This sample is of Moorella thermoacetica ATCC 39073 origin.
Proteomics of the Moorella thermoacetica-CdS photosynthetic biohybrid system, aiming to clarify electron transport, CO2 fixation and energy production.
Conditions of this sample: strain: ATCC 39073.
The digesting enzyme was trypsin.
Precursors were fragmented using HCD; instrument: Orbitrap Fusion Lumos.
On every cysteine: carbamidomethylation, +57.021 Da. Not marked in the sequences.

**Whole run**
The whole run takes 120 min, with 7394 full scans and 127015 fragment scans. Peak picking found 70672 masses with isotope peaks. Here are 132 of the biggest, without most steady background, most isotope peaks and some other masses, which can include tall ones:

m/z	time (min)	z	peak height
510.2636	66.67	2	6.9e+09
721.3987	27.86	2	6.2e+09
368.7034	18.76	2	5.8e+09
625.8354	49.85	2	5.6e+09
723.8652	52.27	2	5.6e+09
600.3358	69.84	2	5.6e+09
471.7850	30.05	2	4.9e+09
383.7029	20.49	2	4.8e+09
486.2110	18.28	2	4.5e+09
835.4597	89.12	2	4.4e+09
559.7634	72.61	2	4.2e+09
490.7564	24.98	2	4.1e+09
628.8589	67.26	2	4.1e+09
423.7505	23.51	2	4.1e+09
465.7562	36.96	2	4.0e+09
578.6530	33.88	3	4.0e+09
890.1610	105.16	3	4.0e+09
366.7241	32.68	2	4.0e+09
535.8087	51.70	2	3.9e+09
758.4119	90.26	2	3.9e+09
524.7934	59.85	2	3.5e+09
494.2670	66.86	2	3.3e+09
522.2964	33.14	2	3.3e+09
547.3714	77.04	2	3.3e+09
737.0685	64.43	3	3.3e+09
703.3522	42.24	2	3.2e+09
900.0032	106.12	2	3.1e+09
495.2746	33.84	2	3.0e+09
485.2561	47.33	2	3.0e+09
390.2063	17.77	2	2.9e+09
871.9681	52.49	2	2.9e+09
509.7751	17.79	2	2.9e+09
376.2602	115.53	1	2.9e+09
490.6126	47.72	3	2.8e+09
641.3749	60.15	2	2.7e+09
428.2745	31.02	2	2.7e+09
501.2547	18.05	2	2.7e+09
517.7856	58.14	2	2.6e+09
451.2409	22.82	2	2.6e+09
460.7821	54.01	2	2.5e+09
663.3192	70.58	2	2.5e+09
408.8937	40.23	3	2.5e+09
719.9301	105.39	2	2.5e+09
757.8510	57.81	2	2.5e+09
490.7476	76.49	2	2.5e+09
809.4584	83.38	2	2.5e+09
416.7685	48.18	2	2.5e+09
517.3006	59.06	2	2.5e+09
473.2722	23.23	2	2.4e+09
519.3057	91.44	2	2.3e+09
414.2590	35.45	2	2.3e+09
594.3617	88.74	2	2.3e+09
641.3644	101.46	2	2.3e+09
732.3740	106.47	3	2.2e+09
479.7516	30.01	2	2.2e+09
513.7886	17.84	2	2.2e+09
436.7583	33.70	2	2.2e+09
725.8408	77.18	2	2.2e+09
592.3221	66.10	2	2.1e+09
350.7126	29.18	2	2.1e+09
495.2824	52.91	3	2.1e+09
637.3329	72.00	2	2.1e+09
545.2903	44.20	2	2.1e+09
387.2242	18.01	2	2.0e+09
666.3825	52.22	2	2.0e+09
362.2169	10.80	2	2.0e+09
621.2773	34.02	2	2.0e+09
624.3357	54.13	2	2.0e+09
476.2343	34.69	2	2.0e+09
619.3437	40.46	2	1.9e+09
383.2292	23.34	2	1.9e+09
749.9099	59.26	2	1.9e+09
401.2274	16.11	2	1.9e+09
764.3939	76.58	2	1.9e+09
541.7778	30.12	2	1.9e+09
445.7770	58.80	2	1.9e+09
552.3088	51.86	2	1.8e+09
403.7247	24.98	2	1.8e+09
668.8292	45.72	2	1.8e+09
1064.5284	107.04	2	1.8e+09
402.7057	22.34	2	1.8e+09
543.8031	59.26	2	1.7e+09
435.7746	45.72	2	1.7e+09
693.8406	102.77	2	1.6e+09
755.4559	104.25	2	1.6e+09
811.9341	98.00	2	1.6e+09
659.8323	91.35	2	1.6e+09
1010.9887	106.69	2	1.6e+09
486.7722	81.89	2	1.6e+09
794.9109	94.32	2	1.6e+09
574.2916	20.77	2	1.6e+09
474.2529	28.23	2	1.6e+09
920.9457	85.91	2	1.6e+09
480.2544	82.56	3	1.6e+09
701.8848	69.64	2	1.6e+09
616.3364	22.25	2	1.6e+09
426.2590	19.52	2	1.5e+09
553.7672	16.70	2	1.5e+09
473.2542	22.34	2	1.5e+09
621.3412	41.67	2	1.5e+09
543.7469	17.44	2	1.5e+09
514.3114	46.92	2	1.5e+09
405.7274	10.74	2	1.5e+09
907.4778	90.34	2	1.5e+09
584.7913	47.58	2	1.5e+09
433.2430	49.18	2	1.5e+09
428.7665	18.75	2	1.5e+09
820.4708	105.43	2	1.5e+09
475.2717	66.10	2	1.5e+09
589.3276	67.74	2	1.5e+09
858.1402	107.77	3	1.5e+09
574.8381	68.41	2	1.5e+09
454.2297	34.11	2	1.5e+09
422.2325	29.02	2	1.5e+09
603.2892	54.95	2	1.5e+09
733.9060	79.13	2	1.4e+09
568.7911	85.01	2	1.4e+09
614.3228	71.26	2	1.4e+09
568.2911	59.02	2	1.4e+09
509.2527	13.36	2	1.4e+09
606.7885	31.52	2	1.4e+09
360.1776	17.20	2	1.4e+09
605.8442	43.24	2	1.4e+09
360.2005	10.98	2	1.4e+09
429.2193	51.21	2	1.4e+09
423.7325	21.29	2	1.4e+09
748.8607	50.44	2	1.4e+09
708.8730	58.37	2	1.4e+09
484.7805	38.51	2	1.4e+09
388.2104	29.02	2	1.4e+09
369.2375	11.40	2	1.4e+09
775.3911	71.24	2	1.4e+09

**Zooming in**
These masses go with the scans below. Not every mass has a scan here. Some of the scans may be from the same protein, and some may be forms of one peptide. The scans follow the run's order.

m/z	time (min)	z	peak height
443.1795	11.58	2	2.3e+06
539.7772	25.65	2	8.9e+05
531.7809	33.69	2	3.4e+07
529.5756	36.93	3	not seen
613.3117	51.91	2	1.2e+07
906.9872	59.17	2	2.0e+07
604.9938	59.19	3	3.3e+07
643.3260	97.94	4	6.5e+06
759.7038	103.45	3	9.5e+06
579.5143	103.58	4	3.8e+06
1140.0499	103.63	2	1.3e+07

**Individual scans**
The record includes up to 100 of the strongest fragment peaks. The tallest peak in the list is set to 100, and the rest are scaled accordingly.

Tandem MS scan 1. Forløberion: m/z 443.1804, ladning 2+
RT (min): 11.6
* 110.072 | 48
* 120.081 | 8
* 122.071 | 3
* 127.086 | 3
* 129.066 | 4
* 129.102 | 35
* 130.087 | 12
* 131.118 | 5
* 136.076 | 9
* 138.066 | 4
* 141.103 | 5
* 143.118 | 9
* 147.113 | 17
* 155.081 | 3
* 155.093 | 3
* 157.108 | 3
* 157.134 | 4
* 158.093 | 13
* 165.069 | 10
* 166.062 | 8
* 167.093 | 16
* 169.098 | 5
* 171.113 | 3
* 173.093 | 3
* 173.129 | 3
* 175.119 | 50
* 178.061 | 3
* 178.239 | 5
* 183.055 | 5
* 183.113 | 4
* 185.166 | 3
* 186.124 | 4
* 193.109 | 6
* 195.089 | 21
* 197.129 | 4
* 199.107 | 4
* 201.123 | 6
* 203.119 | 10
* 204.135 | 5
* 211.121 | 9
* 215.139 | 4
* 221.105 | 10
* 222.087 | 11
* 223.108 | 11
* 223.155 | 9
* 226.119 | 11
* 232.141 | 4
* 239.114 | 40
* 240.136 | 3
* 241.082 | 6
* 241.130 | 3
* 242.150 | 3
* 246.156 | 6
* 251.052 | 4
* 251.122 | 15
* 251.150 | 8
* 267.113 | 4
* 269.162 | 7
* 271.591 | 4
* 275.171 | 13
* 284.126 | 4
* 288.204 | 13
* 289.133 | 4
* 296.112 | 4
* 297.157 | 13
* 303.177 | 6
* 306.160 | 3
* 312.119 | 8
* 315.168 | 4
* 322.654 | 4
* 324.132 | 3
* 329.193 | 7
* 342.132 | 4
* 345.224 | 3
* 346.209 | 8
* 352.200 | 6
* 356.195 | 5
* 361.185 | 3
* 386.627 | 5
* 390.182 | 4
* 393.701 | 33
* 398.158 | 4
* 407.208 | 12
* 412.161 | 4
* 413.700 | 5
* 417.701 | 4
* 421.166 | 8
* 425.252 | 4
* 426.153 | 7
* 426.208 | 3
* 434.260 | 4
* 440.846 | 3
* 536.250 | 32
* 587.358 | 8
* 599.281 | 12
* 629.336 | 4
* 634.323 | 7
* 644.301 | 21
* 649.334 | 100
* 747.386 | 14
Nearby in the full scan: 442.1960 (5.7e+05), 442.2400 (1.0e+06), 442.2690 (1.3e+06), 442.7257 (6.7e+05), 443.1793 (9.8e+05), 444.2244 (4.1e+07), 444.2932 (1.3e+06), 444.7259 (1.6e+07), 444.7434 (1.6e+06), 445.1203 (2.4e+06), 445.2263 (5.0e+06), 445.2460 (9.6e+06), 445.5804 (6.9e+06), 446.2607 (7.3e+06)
Call: unassigned

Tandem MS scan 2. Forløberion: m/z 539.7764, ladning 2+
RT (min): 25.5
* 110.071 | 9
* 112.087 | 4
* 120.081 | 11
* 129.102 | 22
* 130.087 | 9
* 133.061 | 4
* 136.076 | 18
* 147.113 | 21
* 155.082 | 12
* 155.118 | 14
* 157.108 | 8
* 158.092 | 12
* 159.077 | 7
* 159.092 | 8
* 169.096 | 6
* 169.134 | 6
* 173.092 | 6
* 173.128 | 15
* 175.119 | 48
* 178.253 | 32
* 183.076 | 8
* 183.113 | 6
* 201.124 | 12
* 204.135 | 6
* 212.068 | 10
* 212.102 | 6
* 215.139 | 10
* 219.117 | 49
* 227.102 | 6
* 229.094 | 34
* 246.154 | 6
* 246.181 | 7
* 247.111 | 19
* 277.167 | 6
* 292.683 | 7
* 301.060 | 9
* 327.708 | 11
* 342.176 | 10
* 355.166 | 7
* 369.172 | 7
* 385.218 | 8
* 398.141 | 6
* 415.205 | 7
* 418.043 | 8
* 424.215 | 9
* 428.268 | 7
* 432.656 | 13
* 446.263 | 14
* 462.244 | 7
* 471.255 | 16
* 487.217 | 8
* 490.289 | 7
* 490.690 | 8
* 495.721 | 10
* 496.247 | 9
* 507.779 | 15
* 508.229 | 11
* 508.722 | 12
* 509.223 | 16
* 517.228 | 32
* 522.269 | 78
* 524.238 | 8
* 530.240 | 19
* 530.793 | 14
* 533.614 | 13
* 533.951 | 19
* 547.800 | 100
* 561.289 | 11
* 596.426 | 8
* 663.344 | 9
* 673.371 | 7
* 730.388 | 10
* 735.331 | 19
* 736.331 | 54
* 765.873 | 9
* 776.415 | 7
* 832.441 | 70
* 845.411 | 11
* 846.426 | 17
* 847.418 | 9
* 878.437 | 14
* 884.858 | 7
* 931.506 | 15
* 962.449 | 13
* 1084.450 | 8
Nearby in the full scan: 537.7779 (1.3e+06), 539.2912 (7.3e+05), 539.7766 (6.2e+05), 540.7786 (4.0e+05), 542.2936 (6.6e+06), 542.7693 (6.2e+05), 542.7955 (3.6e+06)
Call: M(+15.99)VGTIDEAVK
Match confidence: 0.99
Close rivals: none
Matched peaks:
y1-H2O+: 129.10
y1-NH3+: 130.09
y1+: 147.11
b2-CH4SO+: 183.11
a2+: 219.12
y2+: 246.18
b2+: 247.11
y4+: 446.26
precursor-CH4SO++: 507.78
y5+: 561.29
y8+: 832.44
y9+: 931.51

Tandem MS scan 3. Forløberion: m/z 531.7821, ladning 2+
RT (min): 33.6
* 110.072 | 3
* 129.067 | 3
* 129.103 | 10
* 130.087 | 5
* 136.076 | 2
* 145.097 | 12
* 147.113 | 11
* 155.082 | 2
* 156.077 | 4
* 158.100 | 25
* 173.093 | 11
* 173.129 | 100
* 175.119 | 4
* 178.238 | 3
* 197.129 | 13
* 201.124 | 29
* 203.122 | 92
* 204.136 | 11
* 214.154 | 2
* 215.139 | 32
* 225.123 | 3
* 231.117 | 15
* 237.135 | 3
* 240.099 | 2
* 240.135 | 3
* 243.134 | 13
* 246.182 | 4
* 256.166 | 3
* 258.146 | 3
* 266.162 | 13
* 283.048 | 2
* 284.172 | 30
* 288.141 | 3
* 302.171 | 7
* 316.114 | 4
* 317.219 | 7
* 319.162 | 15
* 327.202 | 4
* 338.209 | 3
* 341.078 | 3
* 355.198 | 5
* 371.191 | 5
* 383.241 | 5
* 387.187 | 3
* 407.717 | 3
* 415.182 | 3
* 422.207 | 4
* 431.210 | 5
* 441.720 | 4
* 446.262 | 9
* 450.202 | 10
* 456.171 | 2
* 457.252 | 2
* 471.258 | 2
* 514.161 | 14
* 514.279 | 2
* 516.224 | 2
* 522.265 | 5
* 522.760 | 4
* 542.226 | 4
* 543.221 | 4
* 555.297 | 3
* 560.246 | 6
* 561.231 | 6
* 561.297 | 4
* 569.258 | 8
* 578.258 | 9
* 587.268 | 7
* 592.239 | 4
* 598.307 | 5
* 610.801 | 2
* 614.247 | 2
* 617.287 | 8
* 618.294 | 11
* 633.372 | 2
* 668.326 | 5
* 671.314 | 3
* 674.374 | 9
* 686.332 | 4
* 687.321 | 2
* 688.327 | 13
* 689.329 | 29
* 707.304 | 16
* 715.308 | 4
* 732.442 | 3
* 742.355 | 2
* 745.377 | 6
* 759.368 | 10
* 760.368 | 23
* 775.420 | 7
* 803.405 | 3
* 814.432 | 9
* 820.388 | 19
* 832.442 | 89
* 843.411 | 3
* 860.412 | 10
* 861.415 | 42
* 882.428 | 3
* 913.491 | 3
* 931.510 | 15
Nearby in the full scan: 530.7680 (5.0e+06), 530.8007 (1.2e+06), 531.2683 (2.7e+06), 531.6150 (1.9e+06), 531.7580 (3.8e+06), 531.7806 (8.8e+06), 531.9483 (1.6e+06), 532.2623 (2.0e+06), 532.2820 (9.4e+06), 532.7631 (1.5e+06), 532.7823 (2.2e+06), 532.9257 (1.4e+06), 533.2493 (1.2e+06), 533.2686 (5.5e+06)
Relative to scan 2, the neutral mass is about 15.99 Da lighter. Shared peaks include that scan's y1+, y2+, y4+, y8+ and y9+. Moved by the same mass: scan 2's b2+ to 231.12.
Call: MVGTIDEAVK
Match confidence: 0.99
Close rivals: none
Matched peaks:
y1-H2O+: 129.10
y1-NH3+: 130.09
y1+: 147.11
a2+: 203.12
b2+: 231.12
int VGT-H2O: 240.14
y2+: 246.18
int VGT: 258.15
b3+: 288.14
int DEA: 316.11
y3+: 317.22
int GTID: 387.19
y8-H2O++: 407.72
int DEAV: 415.18
y4+: 446.26
y9-H2O++: 457.25
y6+: 674.37
y7+: 775.42
y8-H2O+: 814.43
y8+: 832.44
y9+: 931.51

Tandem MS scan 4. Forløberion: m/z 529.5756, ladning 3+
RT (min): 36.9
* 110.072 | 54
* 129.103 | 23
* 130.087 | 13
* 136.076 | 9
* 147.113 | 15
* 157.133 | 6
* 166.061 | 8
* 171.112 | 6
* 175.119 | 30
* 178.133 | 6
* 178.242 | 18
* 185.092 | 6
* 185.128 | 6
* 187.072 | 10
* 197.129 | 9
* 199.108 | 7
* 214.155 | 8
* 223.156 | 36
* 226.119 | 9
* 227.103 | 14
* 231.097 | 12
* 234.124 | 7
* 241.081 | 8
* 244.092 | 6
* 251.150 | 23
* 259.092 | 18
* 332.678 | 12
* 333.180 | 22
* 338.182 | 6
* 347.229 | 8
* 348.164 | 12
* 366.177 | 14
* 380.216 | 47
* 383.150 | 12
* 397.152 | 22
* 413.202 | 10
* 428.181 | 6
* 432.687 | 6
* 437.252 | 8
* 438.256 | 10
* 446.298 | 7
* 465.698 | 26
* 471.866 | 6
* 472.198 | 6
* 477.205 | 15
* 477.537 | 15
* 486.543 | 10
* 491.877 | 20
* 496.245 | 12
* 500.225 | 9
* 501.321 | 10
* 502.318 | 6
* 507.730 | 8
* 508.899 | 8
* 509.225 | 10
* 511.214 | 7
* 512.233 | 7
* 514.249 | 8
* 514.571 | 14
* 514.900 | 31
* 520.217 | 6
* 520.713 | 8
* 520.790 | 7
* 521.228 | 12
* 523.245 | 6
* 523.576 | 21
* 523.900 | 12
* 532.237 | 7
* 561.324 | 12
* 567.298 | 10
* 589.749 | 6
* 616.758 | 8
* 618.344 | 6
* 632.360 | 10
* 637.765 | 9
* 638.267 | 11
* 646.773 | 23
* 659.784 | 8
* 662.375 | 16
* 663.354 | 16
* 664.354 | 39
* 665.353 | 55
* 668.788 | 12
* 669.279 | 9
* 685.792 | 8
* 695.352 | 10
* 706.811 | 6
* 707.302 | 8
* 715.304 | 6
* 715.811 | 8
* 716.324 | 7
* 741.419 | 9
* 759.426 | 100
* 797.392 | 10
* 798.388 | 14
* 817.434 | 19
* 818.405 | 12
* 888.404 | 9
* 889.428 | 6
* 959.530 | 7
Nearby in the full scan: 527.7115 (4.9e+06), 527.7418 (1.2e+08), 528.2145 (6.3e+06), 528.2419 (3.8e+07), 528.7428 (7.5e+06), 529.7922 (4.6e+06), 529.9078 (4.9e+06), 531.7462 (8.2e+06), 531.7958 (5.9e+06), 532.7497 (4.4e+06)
Call: unknown
Seems to contain ions of: ADIPTDVTVK/2 at m/z 529.79, with y1+ 147.11, b2+ 187.07, y3+ 347.23, y4+ 446.30, y5+ 561.32, y6+ 662.38, y7+ 759.43

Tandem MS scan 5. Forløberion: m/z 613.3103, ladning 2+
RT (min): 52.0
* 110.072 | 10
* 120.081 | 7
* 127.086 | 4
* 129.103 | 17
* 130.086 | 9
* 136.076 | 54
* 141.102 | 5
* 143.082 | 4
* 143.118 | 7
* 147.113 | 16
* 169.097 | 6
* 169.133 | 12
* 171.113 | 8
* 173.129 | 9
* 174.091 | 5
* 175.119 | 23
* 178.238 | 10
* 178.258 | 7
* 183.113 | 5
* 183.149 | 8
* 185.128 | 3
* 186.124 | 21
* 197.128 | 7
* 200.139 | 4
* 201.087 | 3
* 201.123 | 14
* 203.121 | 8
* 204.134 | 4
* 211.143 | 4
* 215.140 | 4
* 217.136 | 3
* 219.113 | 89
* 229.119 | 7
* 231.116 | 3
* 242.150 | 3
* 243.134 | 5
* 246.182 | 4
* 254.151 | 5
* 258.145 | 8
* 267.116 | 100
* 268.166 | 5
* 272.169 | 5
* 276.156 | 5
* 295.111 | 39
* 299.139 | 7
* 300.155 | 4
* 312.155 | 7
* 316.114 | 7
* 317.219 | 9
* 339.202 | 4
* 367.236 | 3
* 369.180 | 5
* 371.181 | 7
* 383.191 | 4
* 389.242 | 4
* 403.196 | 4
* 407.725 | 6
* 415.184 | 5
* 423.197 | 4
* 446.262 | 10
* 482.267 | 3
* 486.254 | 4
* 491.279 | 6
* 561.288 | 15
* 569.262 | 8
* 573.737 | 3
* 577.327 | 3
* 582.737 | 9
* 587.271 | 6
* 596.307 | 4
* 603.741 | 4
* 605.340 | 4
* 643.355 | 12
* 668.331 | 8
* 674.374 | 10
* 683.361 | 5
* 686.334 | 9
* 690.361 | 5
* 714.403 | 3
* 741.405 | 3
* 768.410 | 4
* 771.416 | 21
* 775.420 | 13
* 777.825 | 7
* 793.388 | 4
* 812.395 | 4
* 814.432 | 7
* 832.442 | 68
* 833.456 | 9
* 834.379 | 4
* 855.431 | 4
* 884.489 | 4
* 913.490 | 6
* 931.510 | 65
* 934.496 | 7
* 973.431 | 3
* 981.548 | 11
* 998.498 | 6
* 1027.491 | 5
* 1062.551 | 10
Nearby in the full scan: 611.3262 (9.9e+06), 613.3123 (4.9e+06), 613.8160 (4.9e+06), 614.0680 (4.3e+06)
Against scan 3, this peptide measures about 163.06 Da heavier. Shared peaks include that scan's y1+, y2+, y3+, y4+, y6+, y7+, y8+ and y9+.
Call: YMVGTIDEAVK
Match confidence: 0.99
Close rivals: none
Matched peaks:
y1-H2O+: 129.10
y1-NH3+: 130.09
imm(Y): 136.08
int AV-CO: 143.12
y1+: 147.11
int AV: 171.11
int TI-H2O: 197.13
int EA: 201.09
int ID-CO: 201.12
int MV-CO: 203.12
int TI: 215.14
int ID: 229.12
int MV: 231.12
y2+: 246.18
int VGT: 258.15
a2+: 267.12
b2+: 295.11
int EAV: 300.16
int DEA: 316.11
y3+: 317.22
int DEAV: 415.18
y4+: 446.26
y5+: 561.29
y6+: 674.37
y7+: 775.42
y8-H2O+: 814.43
y8+: 832.44
y9+: 931.51
y10+: 1062.55

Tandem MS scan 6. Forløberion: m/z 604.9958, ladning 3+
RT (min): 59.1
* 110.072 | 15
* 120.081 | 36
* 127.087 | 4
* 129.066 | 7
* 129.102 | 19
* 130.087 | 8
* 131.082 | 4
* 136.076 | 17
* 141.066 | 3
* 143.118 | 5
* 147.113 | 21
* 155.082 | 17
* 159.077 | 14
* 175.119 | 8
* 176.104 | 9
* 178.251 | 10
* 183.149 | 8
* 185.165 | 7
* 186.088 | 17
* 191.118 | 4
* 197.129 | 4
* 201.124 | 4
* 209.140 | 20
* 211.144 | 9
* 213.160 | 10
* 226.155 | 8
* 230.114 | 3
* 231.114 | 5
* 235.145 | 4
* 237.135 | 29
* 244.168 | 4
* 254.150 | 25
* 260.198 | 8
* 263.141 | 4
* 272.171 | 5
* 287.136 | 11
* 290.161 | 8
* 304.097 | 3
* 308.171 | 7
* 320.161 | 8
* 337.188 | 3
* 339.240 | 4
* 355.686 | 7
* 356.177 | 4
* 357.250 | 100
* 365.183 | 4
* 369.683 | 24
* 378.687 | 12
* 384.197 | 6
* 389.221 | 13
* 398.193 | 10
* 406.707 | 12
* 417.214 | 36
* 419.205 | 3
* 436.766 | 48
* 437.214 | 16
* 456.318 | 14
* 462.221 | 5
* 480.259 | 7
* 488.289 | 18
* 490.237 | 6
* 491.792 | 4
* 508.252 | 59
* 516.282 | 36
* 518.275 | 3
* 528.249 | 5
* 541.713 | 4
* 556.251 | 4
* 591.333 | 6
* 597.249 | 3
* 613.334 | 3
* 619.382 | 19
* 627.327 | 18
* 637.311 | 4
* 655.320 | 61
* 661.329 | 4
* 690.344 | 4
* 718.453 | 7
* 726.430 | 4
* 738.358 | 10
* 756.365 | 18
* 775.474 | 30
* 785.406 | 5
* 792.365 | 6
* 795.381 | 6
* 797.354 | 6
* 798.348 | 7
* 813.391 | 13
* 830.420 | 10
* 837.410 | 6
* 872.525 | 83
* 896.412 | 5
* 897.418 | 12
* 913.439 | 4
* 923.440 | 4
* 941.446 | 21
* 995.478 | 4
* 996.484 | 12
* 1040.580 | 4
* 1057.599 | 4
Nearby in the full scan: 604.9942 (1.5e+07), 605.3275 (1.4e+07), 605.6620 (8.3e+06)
Call: HVAEAFTGQPGVYVPLK
Match confidence: 0.99
Close rivals: none
Matched peaks:
imm(H): 110.07
imm(F): 120.08
int PG-CO: 127.09
y1-H2O+: 129.10
y1-NH3+: 130.09
int TG-CO: 131.08
imm(Y): 136.08
int TG-H2O: 141.07
y1+: 147.11
int PG: 155.08
int TG: 159.08
int PL-CO: 183.15
int GQ: 186.09
int VP: 197.13
a2+: 209.14
int PL: 211.14
int VY-CO: 235.15
b2+: 237.14
int PGV: 254.15
y2+: 260.20
int VY: 263.14
int TGQ: 287.14
b3-H2O+: 290.16
b3+: 308.17
int AFT: 320.16
y3-H2O+: 339.24
y3+: 357.25
b7-H2O++: 369.68
b7++: 378.69
b8-H2O++: 398.19
int PGVY: 417.21
b4-H2O+: 419.21
y8++: 436.77
b4+: 437.21
y4+: 456.32
b9-H2O++: 462.22
a5+: 480.26
b5-H2O+: 490.24
b5+: 508.25
int PGVYV: 516.28
int PGVYVP: 613.33
y5+: 619.38
a6+: 627.33
b6-H2O+: 637.31
b6+: 655.32
y6+: 718.45
b7-H2O+: 738.36
b7+: 756.37
y7+: 775.47
b8-H2O+: 795.38
b8+: 813.39
y8+: 872.53
b9-H2O+: 923.44
b9+: 941.45
y10-NH3+: 1040.58
y10+: 1057.60

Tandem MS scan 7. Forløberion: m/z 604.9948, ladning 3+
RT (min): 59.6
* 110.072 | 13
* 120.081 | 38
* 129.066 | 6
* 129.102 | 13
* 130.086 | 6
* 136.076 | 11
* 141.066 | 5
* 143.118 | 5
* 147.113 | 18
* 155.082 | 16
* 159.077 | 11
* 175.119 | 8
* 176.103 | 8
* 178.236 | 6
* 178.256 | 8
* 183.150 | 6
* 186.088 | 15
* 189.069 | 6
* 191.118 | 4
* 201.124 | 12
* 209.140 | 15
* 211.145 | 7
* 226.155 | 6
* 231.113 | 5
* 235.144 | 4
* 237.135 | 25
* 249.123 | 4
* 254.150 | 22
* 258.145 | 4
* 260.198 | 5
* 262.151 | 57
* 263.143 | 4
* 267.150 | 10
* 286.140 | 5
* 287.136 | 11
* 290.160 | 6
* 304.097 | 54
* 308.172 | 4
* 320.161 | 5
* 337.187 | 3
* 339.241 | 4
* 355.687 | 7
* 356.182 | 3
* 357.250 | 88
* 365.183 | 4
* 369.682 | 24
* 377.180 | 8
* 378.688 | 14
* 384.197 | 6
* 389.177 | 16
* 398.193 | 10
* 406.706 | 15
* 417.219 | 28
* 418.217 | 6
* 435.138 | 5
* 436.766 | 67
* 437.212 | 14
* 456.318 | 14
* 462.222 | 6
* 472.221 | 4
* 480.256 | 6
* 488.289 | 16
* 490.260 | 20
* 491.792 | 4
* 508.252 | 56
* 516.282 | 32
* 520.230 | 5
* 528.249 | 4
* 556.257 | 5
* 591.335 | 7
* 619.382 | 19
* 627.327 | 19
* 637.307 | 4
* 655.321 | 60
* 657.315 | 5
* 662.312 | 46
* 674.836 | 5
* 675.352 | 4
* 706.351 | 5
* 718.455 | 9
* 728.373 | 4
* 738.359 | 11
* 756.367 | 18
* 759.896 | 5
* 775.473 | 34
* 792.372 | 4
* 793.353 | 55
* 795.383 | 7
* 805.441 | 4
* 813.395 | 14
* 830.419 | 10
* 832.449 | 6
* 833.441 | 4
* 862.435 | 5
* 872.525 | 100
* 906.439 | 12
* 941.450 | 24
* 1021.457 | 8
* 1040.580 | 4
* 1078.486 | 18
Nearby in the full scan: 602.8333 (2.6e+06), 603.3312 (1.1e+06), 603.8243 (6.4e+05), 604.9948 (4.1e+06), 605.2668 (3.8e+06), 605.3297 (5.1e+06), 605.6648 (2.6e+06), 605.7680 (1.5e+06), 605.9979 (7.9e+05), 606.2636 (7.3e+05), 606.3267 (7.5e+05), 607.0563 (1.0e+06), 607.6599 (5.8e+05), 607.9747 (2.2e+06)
The same precursor as scan 6. Recurring here: scan 6's y2+, y3+, y4+, y5+, y6+, y7+, y8+ and y8++.
Call: HVAEAFTGQPGVYVPLK
Match confidence: 0.99
Close rivals: none
Matched peaks:
imm(H): 110.07
imm(F): 120.08
y1-H2O+: 129.10
y1-NH3+: 130.09
imm(Y): 136.08
int TG-H2O: 141.07
y1+: 147.11
int PG: 155.08
int TG: 159.08
int PL-CO: 183.15
int GQ: 186.09
a2+: 209.14
int PL: 211.15
int FT-H2O: 231.11
b2+: 237.14
int FT: 249.12
int PGV: 254.15
y2+: 260.20
int TGQ: 287.14
b3-H2O+: 290.16
b3+: 308.17
int AFT: 320.16
y3-H2O+: 339.24
y3+: 357.25
b7-H2O++: 369.68
int AFTG: 377.18
b7++: 378.69
b8-H2O++: 398.19
y8++: 436.77
b4+: 437.21
y4+: 456.32
b9-H2O++: 462.22
a5+: 480.26
b5+: 508.25
int PGVYV: 516.28
y5+: 619.38
a6+: 627.33
b6-H2O+: 637.31
b6+: 655.32
y6+: 718.46
a7+: 728.37
b7-H2O+: 738.36
b7+: 756.37
y7+: 775.47
b8-H2O+: 795.38
b8+: 813.40
y8+: 872.53
b9+: 941.45
y10-NH3+: 1040.58

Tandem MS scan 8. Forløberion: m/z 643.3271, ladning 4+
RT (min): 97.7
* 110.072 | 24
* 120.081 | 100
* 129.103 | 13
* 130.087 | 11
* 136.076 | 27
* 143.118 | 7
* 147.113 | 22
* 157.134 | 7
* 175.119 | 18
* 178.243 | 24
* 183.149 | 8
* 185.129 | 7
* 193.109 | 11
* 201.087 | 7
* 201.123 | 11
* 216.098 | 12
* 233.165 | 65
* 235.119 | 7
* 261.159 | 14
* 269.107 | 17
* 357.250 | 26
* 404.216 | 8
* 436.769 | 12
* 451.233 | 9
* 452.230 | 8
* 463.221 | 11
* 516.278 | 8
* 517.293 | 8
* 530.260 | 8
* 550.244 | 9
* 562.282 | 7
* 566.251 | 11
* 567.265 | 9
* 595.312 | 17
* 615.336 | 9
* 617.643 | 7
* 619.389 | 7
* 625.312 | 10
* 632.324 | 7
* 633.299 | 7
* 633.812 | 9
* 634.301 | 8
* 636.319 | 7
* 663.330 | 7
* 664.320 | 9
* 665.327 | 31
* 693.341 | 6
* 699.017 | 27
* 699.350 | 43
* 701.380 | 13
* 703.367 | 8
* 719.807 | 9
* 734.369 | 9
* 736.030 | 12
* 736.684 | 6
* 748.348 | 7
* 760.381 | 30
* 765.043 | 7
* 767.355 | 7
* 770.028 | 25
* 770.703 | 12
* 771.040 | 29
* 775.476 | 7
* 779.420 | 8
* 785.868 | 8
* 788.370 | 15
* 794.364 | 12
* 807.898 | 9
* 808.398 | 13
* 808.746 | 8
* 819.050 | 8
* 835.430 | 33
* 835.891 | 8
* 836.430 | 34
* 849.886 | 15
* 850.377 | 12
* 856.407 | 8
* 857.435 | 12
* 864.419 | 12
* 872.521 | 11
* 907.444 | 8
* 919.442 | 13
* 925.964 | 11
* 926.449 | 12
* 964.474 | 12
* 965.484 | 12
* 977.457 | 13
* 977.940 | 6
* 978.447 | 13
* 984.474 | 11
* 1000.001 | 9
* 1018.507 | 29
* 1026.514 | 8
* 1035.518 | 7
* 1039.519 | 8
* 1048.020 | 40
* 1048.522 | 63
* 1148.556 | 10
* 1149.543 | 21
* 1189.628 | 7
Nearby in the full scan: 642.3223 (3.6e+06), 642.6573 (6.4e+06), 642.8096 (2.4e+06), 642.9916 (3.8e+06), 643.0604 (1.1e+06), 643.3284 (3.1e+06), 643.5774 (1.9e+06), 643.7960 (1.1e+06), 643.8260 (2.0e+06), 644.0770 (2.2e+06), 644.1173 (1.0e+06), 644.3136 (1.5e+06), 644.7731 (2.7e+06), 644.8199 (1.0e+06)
Relative to scan 6, the neutral mass is about 757.31 Da heavier. The peaks in common include that scan's y1+, y3+, y5+, y7+, y8+ and y8++.
Call: FLSQPFHVAEAFTGQPGVYVPLK and a potassium ion in place of a proton (+37.956 Da), position not fixed by the fragments
Match confidence: 0.90
Close rivals: none
Matched peaks:
imm(H): 110.07
imm(F): 120.08
y1-H2O+: 129.10
y1-NH3+: 130.09
imm(Y): 136.08
y1+: 147.11
a2+: 233.17
b2+: 261.16
y3+: 357.25
y8++: 436.77
int PGVYV: 516.28
y17+++: 617.64
y5+: 619.39
b11++: 633.30
y19+++: 699.02
y19+++ iso1: 699.35
b13-H2O++: 748.35
y21+++: 770.70
y21+++ iso1: 771.04
y7+: 775.48
b14++: 785.87
y15++: 807.90
y22+++: 808.40
b15++: 849.89
b7+: 857.44
y8+: 872.52
y17++: 925.96
y19-NH3++: 1039.52
y19++: 1048.02
y19++ iso1: 1048.52

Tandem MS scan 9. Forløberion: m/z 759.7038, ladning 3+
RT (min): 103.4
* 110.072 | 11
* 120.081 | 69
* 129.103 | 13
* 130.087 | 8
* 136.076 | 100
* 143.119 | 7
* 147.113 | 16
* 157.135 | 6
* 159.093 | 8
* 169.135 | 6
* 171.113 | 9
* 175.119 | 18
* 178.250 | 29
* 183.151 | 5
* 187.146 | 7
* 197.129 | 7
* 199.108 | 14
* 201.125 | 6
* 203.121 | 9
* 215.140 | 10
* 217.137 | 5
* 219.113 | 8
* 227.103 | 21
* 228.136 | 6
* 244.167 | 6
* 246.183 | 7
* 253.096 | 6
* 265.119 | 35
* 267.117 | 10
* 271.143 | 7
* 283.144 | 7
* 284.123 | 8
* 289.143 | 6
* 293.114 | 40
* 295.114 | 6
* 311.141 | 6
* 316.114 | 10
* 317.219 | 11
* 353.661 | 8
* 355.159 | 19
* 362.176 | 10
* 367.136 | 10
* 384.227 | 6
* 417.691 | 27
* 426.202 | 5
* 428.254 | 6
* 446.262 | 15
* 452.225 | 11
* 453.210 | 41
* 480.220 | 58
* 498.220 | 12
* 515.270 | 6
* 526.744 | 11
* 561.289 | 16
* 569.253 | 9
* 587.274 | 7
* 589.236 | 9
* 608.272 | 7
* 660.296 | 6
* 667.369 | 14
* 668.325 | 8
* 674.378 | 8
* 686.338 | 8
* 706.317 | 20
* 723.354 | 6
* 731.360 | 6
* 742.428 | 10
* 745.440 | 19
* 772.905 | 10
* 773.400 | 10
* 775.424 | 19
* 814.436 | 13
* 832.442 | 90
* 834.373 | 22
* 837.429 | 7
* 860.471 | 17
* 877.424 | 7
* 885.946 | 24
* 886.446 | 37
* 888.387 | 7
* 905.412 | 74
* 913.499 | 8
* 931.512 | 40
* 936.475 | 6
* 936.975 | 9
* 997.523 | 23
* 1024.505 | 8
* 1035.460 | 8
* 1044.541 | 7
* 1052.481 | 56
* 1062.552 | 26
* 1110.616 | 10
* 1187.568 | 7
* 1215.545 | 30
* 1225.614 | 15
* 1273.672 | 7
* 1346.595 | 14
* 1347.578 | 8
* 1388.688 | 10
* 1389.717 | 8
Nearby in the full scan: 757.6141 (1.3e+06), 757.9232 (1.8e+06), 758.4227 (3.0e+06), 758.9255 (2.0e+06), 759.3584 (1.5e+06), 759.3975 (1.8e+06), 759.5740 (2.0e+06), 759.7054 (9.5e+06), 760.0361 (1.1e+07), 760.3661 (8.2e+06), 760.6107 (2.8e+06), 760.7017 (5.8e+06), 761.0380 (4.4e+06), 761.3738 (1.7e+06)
Against scan 5, this peptide measures about 1051.48 Da heavier. Recurring here: that scan's y3+, y4+, y5+, y6+, y7+, y8+, y9+ and y10+. Moved by the same mass: that scan's b2+ to 1346.60 (b11+ here).
Call: HDNLPEQAFYMVGTIDEAVK
Match confidence: 0.99
Close rivals: none
Matched peaks:
imm(H): 110.07
imm(F): 120.08
y1-H2O+: 129.10
y1-NH3+: 130.09
imm(Y): 136.08
int AV-CO: 143.12
y1+: 147.11
int AV: 171.11
int TI-CO: 187.15
int TI-H2O: 197.13
int PE-CO: 199.11
int TI: 215.14
int AF: 219.11
int PE: 227.10
int NL: 228.14
y2+: 246.18
b2+: 253.10
int YM-CO: 267.12
int FY-CO: 283.14
b5++: 289.14
int YM: 295.11
int FY: 311.14
int DEA: 316.11
y3+: 317.22
b6++: 353.66
int PEQ: 355.16
b3+: 367.14
b7++: 417.69
int PEQA: 426.20
y4-H2O+: 428.25
y4+: 446.26
a4+: 452.23
b8++: 453.21
b4+: 480.22
b9++: 526.74
y5+: 561.29
b10++: 608.27
y6+: 674.38
b6+: 706.32
y7+: 775.42
y8-H2O+: 814.44
y8+: 832.44
b7+: 834.37
b8-NH3+: 888.39
b8+: 905.41
y9-H2O+: 913.50
y9+: 931.51
b9-NH3+: 1035.46
y10-H2O+: 1044.54
b9+: 1052.48
y10+: 1062.55
b10+: 1215.55
y11+: 1225.61
b11+: 1346.60

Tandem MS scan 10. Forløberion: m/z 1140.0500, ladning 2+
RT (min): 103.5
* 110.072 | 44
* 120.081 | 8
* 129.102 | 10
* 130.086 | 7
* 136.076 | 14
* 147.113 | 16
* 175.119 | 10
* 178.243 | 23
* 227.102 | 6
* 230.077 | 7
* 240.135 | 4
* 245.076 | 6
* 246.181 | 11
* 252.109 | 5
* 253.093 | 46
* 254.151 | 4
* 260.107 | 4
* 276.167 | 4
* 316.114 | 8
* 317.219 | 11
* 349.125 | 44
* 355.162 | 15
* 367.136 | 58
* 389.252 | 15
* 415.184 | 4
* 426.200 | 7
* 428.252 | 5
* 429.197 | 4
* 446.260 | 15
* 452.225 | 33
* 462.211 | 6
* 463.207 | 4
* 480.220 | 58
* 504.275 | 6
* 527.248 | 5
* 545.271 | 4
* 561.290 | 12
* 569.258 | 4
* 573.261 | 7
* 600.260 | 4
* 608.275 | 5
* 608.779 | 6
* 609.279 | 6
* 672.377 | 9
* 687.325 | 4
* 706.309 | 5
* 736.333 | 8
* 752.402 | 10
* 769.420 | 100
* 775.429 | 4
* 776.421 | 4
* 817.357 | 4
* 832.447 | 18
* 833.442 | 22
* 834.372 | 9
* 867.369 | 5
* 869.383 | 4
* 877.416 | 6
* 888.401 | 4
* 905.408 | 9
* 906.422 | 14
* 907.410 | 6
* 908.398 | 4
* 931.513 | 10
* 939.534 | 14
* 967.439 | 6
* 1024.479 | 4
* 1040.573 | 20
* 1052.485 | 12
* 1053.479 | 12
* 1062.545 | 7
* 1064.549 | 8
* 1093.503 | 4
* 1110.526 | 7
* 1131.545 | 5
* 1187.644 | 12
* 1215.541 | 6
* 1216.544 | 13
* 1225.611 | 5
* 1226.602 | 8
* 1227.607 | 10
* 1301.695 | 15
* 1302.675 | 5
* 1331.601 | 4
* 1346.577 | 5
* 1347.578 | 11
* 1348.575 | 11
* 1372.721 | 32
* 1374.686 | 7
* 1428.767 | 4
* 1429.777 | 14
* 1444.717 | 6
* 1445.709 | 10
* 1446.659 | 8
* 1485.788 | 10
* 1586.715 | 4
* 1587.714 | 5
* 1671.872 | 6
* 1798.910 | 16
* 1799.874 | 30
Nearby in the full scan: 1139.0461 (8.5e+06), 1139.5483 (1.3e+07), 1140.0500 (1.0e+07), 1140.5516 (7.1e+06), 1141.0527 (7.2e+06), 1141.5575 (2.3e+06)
Call: HDNLPEQAFYMVGTIDEAVK picked at isotope +2
Match confidence: 0.99
Close rivals: none
Matched peaks:
imm(H): 110.07
imm(F): 120.08
y1-H2O+: 129.10
y1-NH3+: 130.09
imm(Y): 136.08
y1+: 147.11
y2+: 246.18
b2+: 253.09
int DEA: 316.11
y3+: 317.22
b3-H2O+: 349.13
int PEQ: 355.16
b3+: 367.14
int DEAV: 415.18
int PEQA: 426.20
y4-H2O+: 428.25
int IDEA: 429.20
y4+: 446.26
a4+: 452.23
b4-H2O+: 462.21
b4+: 480.22
y5+: 561.29
b10++: 608.28
b10++ iso1: 608.78
b10++ iso2: 609.28
b6+: 706.31
int PEQAFY: 736.33
y7+: 775.43
b7-NH3+: 817.36
y8+: 832.45
b7+: 834.37
a8+: 877.42
b8+: 905.41
b16-H2O++: 907.41
y9+: 931.51
a9+: 1024.48
b9+: 1052.49
b9+ iso1: 1053.48
y10+: 1062.55
b10+: 1215.54
b10+ iso1: 1216.54
y11+: 1225.61
b11+: 1346.58
b11+ iso1: 1347.58
b11+ iso2: 1348.58

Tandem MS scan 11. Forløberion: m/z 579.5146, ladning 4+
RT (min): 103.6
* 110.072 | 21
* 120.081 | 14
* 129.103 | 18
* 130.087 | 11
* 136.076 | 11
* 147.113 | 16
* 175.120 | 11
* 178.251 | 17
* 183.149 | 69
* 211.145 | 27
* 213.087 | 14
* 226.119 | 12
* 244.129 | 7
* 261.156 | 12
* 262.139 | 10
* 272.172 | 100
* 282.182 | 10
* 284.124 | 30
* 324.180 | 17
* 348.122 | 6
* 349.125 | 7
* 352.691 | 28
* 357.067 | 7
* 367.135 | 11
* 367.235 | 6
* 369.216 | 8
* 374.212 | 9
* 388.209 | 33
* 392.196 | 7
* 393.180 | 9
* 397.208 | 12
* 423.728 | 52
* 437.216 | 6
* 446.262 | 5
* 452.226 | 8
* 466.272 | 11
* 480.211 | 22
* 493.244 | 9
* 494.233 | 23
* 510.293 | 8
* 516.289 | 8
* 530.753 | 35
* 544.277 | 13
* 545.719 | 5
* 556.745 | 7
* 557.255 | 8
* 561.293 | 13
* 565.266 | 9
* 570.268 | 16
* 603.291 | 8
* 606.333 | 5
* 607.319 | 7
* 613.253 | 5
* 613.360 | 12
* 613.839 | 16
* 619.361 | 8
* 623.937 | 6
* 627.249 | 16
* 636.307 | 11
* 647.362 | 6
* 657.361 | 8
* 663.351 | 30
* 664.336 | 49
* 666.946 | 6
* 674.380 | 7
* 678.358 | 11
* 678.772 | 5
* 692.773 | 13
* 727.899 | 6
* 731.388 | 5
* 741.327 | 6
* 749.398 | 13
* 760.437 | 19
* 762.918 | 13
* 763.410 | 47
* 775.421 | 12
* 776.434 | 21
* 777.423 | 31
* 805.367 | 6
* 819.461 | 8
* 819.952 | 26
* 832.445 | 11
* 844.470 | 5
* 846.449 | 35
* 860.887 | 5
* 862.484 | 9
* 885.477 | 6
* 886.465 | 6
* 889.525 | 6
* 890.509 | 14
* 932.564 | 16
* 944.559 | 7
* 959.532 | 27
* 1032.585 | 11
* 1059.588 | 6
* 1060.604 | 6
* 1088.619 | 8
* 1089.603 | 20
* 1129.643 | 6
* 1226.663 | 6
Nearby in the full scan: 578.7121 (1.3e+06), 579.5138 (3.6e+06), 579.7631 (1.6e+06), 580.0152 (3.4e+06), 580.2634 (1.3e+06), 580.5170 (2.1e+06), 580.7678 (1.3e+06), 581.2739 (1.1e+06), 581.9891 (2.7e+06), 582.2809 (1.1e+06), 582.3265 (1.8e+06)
Call: unassigned

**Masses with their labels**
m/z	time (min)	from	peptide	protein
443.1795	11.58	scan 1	unassigned	-
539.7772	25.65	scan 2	M(+15.99)VGTIDEAVK	atpD
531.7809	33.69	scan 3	MVGTIDEAVK	atpD
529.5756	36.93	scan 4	unassigned	-
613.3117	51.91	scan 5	YMVGTIDEAVK	atpD
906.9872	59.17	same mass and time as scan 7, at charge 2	HVAEAFTGQPGVYVPLK	atpD
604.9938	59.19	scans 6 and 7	HVAEAFTGQPGVYVPLK	atpD
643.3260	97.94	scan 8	FLSQPFHVAEAFTGQPGVYVPLK with a potassium ion in place of a proton (+37.956 Da) (unlocalised)	atpD
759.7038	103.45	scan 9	HDNLPEQAFYMVGTIDEAVK	atpD
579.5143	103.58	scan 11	unassigned	-
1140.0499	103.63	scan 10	HDNLPEQAFYMVGTIDEAVK picked at isotope +2	atpD

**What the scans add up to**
- Scans 2, 3, 5, 6, 7, 8, 9 and 10: 5 peptides of ATP synthase subunit beta (atpD, Q2RFX9). These scans cover residues 401-423 and 437-456 of its 462 residues.